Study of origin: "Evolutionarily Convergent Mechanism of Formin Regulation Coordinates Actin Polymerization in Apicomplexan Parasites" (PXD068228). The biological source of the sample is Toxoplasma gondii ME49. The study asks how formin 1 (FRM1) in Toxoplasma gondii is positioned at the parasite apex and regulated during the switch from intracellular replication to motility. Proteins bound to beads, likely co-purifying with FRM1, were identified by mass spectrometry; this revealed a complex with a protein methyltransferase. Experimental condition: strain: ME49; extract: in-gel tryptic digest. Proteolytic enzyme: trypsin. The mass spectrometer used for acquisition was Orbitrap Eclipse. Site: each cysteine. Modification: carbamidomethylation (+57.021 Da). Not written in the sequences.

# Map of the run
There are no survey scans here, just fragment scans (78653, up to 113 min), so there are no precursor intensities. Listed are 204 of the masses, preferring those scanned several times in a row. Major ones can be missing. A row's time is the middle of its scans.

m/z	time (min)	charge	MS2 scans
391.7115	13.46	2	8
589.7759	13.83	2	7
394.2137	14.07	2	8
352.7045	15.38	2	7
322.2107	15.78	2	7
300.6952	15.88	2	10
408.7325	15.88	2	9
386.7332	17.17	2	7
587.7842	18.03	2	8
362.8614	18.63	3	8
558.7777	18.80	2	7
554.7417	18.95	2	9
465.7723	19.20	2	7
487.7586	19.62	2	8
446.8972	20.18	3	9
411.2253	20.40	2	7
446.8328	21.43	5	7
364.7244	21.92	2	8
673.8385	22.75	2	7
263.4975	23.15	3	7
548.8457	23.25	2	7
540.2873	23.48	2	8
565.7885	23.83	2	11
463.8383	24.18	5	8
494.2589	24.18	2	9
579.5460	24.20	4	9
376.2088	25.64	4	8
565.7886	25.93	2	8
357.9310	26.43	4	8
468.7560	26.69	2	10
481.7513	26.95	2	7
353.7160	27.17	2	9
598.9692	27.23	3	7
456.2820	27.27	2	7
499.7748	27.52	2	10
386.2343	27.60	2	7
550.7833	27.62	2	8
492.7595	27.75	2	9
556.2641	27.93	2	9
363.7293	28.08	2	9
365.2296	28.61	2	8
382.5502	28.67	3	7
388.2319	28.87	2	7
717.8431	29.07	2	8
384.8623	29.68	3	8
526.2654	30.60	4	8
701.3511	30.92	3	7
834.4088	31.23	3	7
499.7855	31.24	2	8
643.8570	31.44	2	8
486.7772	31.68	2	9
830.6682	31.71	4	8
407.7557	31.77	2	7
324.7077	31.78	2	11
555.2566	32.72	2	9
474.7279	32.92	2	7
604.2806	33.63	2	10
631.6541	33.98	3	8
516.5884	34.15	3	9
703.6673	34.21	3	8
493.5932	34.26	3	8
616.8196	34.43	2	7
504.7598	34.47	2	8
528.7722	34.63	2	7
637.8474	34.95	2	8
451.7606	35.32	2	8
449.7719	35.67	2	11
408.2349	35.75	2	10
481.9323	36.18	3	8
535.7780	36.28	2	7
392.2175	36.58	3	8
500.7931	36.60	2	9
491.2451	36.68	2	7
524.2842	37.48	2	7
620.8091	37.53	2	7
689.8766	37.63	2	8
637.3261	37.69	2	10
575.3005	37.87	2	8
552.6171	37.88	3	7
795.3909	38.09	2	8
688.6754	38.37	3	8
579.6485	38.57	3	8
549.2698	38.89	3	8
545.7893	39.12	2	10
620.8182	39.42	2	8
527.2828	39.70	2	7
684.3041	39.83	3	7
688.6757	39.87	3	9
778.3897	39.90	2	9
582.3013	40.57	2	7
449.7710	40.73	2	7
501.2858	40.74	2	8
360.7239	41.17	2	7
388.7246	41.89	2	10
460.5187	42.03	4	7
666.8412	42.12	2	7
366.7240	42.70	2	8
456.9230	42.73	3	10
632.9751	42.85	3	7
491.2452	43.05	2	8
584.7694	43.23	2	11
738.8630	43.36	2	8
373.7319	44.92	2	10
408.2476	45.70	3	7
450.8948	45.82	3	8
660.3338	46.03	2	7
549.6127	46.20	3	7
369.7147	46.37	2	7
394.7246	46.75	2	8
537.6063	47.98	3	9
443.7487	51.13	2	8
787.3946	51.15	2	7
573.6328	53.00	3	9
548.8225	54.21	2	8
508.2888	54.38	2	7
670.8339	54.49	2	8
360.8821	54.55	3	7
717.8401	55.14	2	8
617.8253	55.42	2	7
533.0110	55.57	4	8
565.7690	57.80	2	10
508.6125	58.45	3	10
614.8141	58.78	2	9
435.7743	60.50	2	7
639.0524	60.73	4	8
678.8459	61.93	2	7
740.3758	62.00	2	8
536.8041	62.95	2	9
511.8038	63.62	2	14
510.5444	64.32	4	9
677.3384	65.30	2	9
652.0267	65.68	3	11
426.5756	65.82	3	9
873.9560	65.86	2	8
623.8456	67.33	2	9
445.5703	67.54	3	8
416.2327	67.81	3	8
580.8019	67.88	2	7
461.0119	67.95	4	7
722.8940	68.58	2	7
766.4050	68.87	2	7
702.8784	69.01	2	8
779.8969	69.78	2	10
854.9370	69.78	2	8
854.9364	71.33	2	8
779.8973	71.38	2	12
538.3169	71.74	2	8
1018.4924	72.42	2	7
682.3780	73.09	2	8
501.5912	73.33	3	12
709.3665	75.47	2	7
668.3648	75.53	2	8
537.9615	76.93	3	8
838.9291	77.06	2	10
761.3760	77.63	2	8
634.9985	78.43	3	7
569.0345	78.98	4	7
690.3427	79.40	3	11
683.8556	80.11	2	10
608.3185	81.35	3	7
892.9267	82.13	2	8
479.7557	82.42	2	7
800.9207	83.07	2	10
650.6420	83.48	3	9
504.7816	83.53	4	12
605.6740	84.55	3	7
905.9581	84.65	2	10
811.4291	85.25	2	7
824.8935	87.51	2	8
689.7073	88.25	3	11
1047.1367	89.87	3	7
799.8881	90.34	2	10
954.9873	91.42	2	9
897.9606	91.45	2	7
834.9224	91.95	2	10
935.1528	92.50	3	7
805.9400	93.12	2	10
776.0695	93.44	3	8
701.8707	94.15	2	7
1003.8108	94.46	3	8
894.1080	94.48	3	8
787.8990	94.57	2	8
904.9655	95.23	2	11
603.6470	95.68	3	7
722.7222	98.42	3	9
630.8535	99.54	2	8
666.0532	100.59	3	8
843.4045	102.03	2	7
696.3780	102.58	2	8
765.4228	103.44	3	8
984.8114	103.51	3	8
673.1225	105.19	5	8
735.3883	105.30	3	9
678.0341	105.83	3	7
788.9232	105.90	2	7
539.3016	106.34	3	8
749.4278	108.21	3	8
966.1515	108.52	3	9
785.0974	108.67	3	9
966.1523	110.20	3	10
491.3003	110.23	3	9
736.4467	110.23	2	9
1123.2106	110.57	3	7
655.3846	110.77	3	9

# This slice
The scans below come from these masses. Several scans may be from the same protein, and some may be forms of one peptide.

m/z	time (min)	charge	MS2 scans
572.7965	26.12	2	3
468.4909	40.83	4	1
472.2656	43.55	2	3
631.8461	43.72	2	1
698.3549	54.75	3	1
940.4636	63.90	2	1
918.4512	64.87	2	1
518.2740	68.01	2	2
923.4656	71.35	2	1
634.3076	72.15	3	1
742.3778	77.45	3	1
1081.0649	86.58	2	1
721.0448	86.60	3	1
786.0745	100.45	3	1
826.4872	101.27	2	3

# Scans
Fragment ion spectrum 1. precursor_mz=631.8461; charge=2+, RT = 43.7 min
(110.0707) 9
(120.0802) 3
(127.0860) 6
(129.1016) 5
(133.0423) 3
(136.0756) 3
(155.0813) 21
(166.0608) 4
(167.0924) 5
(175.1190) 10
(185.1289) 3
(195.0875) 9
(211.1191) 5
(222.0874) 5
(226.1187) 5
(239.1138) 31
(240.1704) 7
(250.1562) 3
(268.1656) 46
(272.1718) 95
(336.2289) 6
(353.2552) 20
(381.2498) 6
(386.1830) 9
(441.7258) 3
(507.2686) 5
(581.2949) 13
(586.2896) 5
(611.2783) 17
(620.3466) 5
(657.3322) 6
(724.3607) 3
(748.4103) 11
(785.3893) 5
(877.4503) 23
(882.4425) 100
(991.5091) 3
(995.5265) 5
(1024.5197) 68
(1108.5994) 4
Potential peptides:
#1 GPLLPQAAQDPR, near certain, 99%
From: RNA pseudouridine synthase superfamily protein (TGME49_306660, S8EVM2)
Assigned peaks: 127.0860 a2, 155.0813 b2, 175.1190 y1, 226.1187 internal-PQ, 240.1704 a3, 250.1562 b3-H2O, 268.1656 b3, 272.1718 y2, 353.2552 a4, 381.2498 b4, 441.7258 y8++, 586.2896 y5, 611.2783 internal-PQAAQD, 657.3322 y6, 785.3893 y7, 882.4425 y8, 995.5265 y9

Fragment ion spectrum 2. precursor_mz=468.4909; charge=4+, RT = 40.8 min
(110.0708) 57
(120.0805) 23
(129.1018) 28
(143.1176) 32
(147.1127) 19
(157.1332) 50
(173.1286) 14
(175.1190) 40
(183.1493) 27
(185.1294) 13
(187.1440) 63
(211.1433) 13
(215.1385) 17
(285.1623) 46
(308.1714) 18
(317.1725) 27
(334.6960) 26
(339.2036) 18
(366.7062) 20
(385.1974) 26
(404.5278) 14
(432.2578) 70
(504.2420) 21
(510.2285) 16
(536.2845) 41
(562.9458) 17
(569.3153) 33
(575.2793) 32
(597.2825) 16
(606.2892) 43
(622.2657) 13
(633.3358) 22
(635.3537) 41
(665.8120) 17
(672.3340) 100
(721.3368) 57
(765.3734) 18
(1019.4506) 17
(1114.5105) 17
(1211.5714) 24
Potential peptides:
#1 ALPLQHPDDTDVHGSLR, very likely, 90%
From: Ferlin 2 (TGRH88_069870, A0A7J6K2G0)
Assigned peaks: 110.0708 H immonium, 157.1332 a2, 175.1190 y1, 185.1294 b2, 285.1623 y5++, 334.6960 y6++, 339.2036 internal-PLQ, 404.5278 y11+++, 432.2578 y4, 562.9458 y15+++, 569.3153 y5, 597.2825 y11-H2O++, 606.2892 y11++, 665.8120 y12-H2O++, 1114.5105 y10, 1211.5714 y11

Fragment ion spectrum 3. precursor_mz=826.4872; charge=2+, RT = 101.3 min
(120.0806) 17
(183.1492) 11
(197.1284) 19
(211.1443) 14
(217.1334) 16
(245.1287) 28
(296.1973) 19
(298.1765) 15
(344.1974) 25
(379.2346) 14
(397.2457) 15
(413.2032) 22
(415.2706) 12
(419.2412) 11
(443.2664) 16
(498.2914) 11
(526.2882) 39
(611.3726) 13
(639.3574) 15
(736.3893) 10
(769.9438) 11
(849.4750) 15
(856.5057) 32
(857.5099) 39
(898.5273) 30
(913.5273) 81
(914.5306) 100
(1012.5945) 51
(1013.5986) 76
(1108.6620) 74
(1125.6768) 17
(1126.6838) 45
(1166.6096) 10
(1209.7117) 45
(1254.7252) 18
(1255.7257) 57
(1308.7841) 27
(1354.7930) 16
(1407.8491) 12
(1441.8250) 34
Potential peptides:
#1 FPVVTPLPEDAILIK, very likely, 90%
From: Ferlin 2 (TGRH88_069870, A0A7J6K2G0)
Assigned peaks: 120.0806 F immonium, 217.1334 a2, 245.1287 b2, 296.1973 internal-PVV, 344.1974 b3, 415.2706 a4, 443.2664 b4, 898.5273 y8, 1108.6620 y10, 1166.6096 b11, 1209.7117 y11, 1308.7841 y12, 1407.8491 y13
Probably co-isolated: LPSVEIVGPGVLAPFR/2 at m/z 825.99, with 211.1443 b2, 298.1765 b3, 397.2457 b4, 419.2412 y3, 526.2882 b5, 856.5057 y8, 913.5273 y9, 1012.5945 y10, 1125.6768 y11, 1254.7252 y12

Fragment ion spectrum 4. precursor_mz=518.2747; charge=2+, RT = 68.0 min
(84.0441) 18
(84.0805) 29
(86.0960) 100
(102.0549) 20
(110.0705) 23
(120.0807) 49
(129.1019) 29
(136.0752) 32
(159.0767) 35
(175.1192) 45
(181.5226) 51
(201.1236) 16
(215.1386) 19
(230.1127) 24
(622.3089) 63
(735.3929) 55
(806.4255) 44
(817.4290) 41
Potential peptides:
#1 TGAAIFNWR, near certain, 99%
From: Ferlin 2 (TGRH88_069870, A0A7J6K2G0)
Assigned peaks: 86.0960 L/I immonium, 120.0807 F immonium, 159.0767 b2, 175.1192 y1, 230.1127 b3, 622.3089 y4, 735.3929 y5, 806.4255 y6

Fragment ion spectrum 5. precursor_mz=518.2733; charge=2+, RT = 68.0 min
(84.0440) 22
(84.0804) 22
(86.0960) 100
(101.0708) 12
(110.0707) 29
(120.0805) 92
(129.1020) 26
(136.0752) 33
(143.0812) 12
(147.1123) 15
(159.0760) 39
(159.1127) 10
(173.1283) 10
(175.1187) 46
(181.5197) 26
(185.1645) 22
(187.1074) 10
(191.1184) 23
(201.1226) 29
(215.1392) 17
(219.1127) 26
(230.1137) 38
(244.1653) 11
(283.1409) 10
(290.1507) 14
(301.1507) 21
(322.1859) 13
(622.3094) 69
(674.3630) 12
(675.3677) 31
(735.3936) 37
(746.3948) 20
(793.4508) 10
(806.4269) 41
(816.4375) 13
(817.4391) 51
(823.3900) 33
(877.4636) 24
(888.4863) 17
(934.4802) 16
The same precursor as scan 4 and at about the same time. Shared peaks include that scan's b2, b3, y1, y4, y5 and y6.
Potential peptides:
#1 TGAAIFNWR, near certain, 99%
From: Ferlin 2 (TGRH88_069870, A0A7J6K2G0)
Assigned peaks: 86.0960 L/I immonium, 120.0805 F immonium, 143.0812 internal-AA, 159.0760 b2, 175.1187 y1, 230.1137 b3, 283.1409 b4-H2O, 301.1507 b4, 622.3094 y4, 735.3936 y5, 806.4269 y6, 877.4636 y7, 934.4802 y8

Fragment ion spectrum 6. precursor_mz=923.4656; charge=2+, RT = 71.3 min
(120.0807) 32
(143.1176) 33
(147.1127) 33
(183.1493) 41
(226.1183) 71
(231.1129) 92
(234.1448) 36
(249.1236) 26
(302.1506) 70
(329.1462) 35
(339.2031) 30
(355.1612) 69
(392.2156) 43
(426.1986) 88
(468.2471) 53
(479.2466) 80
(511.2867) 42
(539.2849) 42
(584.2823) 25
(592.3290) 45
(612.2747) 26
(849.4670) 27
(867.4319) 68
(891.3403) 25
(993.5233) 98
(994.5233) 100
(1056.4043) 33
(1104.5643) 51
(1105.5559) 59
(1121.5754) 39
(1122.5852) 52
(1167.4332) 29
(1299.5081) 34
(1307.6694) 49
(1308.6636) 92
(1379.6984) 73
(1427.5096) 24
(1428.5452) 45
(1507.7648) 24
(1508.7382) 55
Potential peptides:
#1 LPQEAWQGSSGLLSSASK, very likely, 90%
From: RNA pseudouridine synthase superfamily protein (TGME49_306660, S8EVM2)
Assigned peaks: 147.1127 y1, 183.1493 a2, 234.1448 y2, 329.1462 internal-QEA, 339.2031 b3, 355.1612 internal-PQE, 392.2156 y4, 426.1986 internal-PQEA, 468.2471 b4, 479.2466 y5, 511.2867 a5, 539.2849 b5, 592.3290 y6, 612.2747 internal-PQEAW, 849.4670 y9, 993.5233 y11, 994.5233 y11 isotope, 1104.5643 y12-NH3, 1121.5754 y12, 1122.5852 y12 isotope, 1307.6694 y13, 1507.7648 y15

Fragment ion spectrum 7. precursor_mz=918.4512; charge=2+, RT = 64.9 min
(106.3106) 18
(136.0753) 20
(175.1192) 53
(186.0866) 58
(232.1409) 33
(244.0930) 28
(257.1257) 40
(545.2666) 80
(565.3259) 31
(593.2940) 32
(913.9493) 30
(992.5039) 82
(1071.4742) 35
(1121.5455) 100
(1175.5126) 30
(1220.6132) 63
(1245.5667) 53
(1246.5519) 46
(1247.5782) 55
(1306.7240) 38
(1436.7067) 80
Potential peptides:
#1 GQTLSEVEGTLQETSTR, very likely, 90%
From: RNA pseudouridine synthase superfamily protein (TGME49_306660, S8EVM2)
Assigned peaks: 175.1192 y1, 186.0866 b2, 593.2940 y5, 992.5039 y9, 1121.5455 y10, 1220.6132 y11

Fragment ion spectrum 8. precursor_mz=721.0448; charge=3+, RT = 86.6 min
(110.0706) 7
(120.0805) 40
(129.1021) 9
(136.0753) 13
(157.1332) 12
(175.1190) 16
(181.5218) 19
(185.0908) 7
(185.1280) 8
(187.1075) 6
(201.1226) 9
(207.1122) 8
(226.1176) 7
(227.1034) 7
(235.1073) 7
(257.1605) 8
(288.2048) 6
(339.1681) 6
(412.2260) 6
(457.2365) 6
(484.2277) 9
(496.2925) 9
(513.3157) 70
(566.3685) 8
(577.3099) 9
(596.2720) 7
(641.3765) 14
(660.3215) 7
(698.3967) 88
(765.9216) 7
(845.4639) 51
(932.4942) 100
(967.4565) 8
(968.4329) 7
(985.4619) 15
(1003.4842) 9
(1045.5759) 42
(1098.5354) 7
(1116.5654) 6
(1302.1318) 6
Potential peptides:
#1 ALSNASSPTSSLLSFGQPGALR, near certain, 99%
From: RNA pseudouridine synthase superfamily protein (TGME49_306660, S8EVM2)
Assigned peaks: 120.0805 F immonium, 157.1332 a2, 175.1190 y1, 185.0908 internal-SP, 185.1280 b2, 201.1226 internal-LS, 207.1122 internal-SF-CO, 226.1176 internal-QP, 235.1073 internal-SF, 257.1605 y5++, 288.2048 y2, 457.2365 b5, 496.2925 y5-NH3, 513.3157 y5, 641.3765 y6, 698.3967 y7, 765.9216 y15++, 845.4639 y8, 932.4942 y9, 985.4619 b11-H2O, 1003.4842 b11, 1045.5759 y10, 1098.5354 b12-H2O, 1116.5654 b12

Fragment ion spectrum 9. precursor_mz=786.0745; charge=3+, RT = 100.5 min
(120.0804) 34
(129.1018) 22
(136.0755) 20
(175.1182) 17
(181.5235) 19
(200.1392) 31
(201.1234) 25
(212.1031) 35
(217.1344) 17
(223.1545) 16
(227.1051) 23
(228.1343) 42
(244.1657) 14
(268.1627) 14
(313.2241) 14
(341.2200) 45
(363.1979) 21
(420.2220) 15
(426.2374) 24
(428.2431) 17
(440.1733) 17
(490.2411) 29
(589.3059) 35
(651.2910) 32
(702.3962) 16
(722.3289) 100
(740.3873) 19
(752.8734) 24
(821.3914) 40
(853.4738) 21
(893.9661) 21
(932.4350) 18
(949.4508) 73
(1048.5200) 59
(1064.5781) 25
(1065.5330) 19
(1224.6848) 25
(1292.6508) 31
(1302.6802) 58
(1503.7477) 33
Potential peptides:
#1 NLLSPSGALPNPFVQVACAGTSR, near certain, 99%
From: Ferlin 2 (TGRH88_069870, A0A7J6K2G0)
Assigned peaks: 120.0804 F immonium, 175.1182 y1, 200.1392 a2, 201.1234 internal-LS, 212.1031 internal-PN, 228.1343 b2, 313.2241 a3, 341.2200 b3, 363.1979 y3, 420.2220 y4, 426.2374 internal-PSGAL, 428.2431 b4, 651.2910 y6, 722.3289 y7, 740.3873 b8, 821.3914 y8, 853.4738 b9, 932.4350 y9-NH3, 949.4508 y9, 1048.5200 y10, 1064.5781 b11, 1292.6508 y12, 1503.7477 y14

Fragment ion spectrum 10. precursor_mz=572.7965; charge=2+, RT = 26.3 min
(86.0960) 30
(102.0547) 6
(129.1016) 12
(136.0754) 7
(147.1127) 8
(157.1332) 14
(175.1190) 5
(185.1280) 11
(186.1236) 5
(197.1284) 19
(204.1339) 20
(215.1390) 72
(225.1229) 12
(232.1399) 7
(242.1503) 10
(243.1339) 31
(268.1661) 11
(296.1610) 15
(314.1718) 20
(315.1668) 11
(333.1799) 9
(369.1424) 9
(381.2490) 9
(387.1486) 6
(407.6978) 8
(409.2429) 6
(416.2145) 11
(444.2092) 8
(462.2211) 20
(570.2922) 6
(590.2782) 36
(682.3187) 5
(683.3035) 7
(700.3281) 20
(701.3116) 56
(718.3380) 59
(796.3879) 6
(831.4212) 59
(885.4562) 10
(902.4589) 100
Potential peptides: unassigned

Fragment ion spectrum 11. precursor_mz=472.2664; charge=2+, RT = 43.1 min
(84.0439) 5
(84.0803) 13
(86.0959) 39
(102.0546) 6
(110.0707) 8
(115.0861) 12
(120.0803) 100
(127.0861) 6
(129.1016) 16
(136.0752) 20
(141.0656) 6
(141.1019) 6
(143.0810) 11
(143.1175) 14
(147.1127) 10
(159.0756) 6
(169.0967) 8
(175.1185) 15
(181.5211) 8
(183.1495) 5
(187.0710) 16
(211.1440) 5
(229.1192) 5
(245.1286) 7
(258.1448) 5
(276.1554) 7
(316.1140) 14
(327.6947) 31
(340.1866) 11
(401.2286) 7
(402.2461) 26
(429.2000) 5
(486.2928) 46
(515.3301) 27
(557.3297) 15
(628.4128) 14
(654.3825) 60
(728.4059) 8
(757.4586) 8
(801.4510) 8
Potential peptides:
#1 ADELIAVGR, near certain, 99%
From: Ferlin 2 (TGRH88_069870, A0A7J6K2G0)
Assigned peaks: 84.0439 E-H2O immonium, 86.0959 L/I immonium, 102.0546 E immonium, 159.0756 a2, 175.1185 y1, 187.0710 b2, 316.1140 b3, 402.2461 y4, 429.2000 b4, 515.3301 y5, 628.4128 y6, 757.4586 y7

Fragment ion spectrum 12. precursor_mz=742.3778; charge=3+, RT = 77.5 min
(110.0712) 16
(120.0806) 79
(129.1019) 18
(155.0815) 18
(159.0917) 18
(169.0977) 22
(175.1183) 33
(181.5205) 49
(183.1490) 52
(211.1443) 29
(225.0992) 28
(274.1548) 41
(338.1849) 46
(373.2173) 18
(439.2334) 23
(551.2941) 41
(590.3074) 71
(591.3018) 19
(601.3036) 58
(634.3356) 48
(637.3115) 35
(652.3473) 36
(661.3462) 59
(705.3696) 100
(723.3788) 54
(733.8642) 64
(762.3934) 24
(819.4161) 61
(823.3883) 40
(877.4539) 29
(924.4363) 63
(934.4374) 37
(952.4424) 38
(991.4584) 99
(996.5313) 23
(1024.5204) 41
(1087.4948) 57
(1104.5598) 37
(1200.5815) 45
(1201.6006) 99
Potential peptides:
#1 SHLAAATAPGFPLGDGTAPFGGGR, near certain, 99%
From: RNA pseudouridine synthase superfamily protein (TGME49_306660, S8EVM2)
Assigned peaks: 110.0712 H immonium, 120.0806 F immonium, 155.0815 internal-PG, 169.0977 internal-AP, 175.1183 y1, 183.1490 internal-PL-CO, 211.1443 internal-PL, 225.0992 b2, 338.1849 b3, 439.2334 b10++, 551.2941 b6, 590.3074 y6, 601.3036 y13++, 634.3356 b7-H2O, 652.3473 b7, 661.3462 y7, 705.3696 b8-H2O, 723.3788 b8, 762.3934 y8, 819.4161 y9, 877.4539 b10, 934.4374 y10, 991.4584 y11, 996.5313 a11, 1024.5204 b11, 1104.5598 y12, 1201.6006 y13

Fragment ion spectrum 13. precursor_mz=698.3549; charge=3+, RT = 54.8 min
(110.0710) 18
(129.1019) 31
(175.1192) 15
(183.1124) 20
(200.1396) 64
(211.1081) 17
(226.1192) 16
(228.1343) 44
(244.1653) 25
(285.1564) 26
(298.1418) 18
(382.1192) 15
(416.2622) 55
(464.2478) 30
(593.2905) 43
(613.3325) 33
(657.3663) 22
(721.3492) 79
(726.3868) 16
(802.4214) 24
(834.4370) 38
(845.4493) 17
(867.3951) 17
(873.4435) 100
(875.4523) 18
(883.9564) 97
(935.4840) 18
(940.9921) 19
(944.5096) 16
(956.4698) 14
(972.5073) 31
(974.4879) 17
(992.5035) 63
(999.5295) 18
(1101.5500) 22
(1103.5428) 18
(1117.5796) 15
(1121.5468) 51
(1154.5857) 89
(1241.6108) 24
Compared with scan 7, this peptide measures about 257.16 Da heavier. Recurring here: scan 7's y1, y5, y9 and y10.
Potential peptides:
#1 TRGQTLSEVEGTLQETSTR, near certain, 99%
From: RNA pseudouridine synthase superfamily protein (TGME49_306660, S8EVM2)
Assigned peaks: 175.1192 y1, 464.2478 y4, 593.2905 y5, 657.3663 b6, 721.3492 y6, 726.3868 b7-H2O, 834.4370 y7, 845.4493 a8, 873.4435 b8, 935.4840 y8, 972.5073 b9, 974.4879 y9-H2O, 992.5035 y9, 1101.5500 b10, 1103.5428 y10-H2O, 1121.5468 y10, 1241.6108 b12-H2O

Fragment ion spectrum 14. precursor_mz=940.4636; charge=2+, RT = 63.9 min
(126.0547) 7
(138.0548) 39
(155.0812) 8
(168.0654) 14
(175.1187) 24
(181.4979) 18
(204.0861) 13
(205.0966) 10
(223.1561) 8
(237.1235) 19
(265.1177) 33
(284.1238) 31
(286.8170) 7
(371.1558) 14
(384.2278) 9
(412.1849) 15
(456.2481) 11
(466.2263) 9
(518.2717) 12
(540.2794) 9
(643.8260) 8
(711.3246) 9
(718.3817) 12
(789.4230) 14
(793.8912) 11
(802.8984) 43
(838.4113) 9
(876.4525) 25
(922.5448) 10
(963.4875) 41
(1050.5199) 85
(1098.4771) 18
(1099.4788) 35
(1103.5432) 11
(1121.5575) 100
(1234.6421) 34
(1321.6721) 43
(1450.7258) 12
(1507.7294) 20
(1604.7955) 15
Potential peptides:
#1 FGAPGESLASSSASLASGGAR, near certain, 99%
From: RNA pseudouridine synthase superfamily protein (TGME49_306660, S8EVM2)
Assigned peaks: 155.0812 internal-PG, 175.1187 y1, 205.0966 b2, 284.1238 internal-PGE, 371.1558 internal-PGES, 518.2717 y6, 718.3817 y8, 789.4230 y9, 793.8912 y18-H2O++, 802.8984 y18++, 838.4113 y19++, 876.4525 y10, 963.4875 y11, 1050.5199 y12, 1103.5432 y13-H2O, 1121.5575 y13, 1234.6421 y14, 1321.6721 y15, 1450.7258 y16, 1507.7294 y17, 1604.7955 y18

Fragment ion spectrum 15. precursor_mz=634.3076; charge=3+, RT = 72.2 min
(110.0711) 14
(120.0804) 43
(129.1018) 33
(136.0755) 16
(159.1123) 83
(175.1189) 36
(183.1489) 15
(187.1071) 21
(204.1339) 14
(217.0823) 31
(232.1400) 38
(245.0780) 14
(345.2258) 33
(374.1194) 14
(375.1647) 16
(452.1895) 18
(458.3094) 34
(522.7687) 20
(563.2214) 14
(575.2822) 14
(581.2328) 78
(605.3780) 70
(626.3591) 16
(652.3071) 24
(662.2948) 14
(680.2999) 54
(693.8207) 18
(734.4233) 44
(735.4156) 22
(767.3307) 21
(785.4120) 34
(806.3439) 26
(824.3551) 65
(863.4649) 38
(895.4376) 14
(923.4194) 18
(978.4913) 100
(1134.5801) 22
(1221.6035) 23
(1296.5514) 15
Potential peptides:
#1 HGAGEEVSGVDEEFLLGR, near certain, 99%
From: RNA pseudouridine synthase superfamily protein (TGME49_306660, S8EVM2)
Assigned peaks: 110.0711 H immonium, 120.0804 F immonium, 159.1123 internal-VS-CO, 175.1189 y1, 187.1071 internal-VS, 217.0823 internal-DE-CO, 232.1400 y2, 245.0780 internal-DE, 345.2258 y3, 374.1194 internal-DEE, 375.1647 b8-H2O++, 452.1895 b5, 458.3094 y4, 563.2214 b6-H2O, 581.2328 b6, 605.3780 y5, 652.3071 a7, 662.2948 b7-H2O, 680.2999 b7, 734.4233 y6, 767.3307 b8, 806.3439 b9-H2O, 824.3551 b9, 863.4649 y7, 923.4194 b10, 978.4913 y8, 1134.5801 y10, 1221.6035 y11

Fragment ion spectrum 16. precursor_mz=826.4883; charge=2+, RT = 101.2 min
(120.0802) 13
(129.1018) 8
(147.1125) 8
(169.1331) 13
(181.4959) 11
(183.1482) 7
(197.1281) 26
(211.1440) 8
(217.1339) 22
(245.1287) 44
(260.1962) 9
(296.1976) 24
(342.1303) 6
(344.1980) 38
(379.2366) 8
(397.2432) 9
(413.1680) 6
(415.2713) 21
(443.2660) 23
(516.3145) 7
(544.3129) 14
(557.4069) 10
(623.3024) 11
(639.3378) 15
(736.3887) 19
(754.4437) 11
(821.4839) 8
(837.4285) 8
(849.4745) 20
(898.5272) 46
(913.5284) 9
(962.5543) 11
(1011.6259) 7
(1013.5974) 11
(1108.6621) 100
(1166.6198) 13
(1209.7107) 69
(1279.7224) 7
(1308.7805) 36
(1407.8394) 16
Same precursor as scan 3 and at about the same time. Shared peaks include scan 3's b3, b4, b11, y8, y10, y11, y12 and y13.
Potential peptides:
#1 FPVVTPLPEDAILIK, near certain, 99%
From: Ferlin 2 (TGRH88_069870, A0A7J6K2G0)
Assigned peaks: 120.0802 F immonium, 129.1018 y1-H2O, 147.1125 y1, 169.1331 internal-PV-CO, 183.1482 internal-PL-CO, 197.1281 internal-PV, 211.1440 internal-PL, 217.1339 a2, 245.1287 b2, 260.1962 y2, 296.1976 internal-PVV, 342.1303 internal-PED, 344.1980 b3, 397.2432 internal-PVVT, 413.1680 internal-PEDA, 415.2713 a4, 443.2660 b4, 544.3129 b5, 557.4069 y5, 623.3024 internal-PLPEDA, 639.3378 internal-PEDAIL, 754.4437 b7, 898.5272 y8, 1108.6621 y10, 1166.6198 b11, 1209.7107 y11, 1308.7805 y12, 1407.8394 y13

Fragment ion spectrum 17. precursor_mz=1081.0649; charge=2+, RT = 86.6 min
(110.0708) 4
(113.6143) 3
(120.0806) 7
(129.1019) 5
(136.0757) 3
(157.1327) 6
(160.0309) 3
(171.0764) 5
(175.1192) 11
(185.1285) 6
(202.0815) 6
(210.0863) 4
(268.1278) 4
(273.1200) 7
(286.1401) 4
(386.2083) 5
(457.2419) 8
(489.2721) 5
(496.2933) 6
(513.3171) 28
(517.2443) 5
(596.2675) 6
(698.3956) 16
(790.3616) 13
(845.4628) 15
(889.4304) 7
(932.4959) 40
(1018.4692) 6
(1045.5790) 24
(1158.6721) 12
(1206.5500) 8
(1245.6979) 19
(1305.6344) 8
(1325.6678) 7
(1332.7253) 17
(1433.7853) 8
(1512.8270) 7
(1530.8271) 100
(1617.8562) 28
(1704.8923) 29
Same neutral mass as scan 8, at another charge and at about the same time. Recurring here: scan 8's b2, b5, y1, y5, y7, y8, y9 and y10.
Potential peptides:
#1 ALSNASSPTSSLLSFGQPGALR, near certain, 99%
From: RNA pseudouridine synthase superfamily protein (TGME49_306660, S8EVM2)
Assigned peaks: 120.0806 F immonium, 157.1327 a2, 175.1192 y1, 185.1285 b2, 202.0815 internal-SN, 268.1278 internal-SPT-H2O, 273.1200 internal-SNA, 286.1401 internal-SPT, 386.2083 b4, 457.2419 b5, 496.2933 y5-NH3, 513.3171 y5, 698.3956 y7, 845.4628 y8, 932.4959 y9, 1045.5790 y10, 1158.6721 y11, 1245.6979 y12, 1332.7253 y13, 1433.7853 y14, 1512.8270 y15-H2O, 1530.8271 y15, 1617.8562 y16, 1704.8923 y17

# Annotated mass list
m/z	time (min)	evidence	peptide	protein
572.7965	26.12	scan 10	no label	-
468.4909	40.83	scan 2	ALPLQHPDDTDVHGSLR	TGRH88_069870
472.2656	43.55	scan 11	ADELIAVGR	TGRH88_069870
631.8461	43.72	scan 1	GPLLPQAAQDPR	RNA pseudouridine synthase superfamily protein (S8EVM2)
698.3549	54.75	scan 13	TRGQTLSEVEGTLQETSTR	RNA pseudouridine synthase superfamily protein (S8EVM2)
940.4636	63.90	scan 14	FGAPGESLASSSASLASGGAR	RNA pseudouridine synthase superfamily protein (S8EVM2)
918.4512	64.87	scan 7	GQTLSEVEGTLQETSTR	RNA pseudouridine synthase superfamily protein (S8EVM2)
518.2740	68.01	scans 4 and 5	TGAAIFNWR	TGRH88_069870
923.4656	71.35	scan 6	LPQEAWQGSSGLLSSASK	RNA pseudouridine synthase superfamily protein (S8EVM2)
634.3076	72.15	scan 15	HGAGEEVSGVDEEFLLGR	RNA pseudouridine synthase superfamily protein (S8EVM2)
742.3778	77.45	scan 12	SHLAAATAPGFPLGDGTAPFGGGR	RNA pseudouridine synthase superfamily protein (S8EVM2)
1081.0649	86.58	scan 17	ALSNASSPTSSLLSFGQPGALR	RNA pseudouridine synthase superfamily protein (S8EVM2)
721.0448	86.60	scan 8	ALSNASSPTSSLLSFGQPGALR	RNA pseudouridine synthase superfamily protein (S8EVM2)
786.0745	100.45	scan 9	NLLSPSGALPNPFVQVACAGTSR	TGRH88_069870
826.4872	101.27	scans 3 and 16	FPVVTPLPEDAILIK	TGRH88_069870

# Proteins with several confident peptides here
- Scans 1, 6, 7, 8, 12, 13, 14, 15 and 17: 8 peptides of RNA pseudouridine synthase superfamily protein (TGME49_306660, S8EVM2). These scans cover residues 6074-6113, 6139-6178, 6303-6320, 6360-6383 and 6466-6477 of its 6535 residues.
- Scans 2, 3, 4, 5, 9, 11 and 16: 5 peptides of Ferlin 2 (TGRH88_069870, A0A7J6K2G0). These scans cover residues 112-128, 232-246, 255-263, 543-565 and 1259-1267 of its 1426 residues.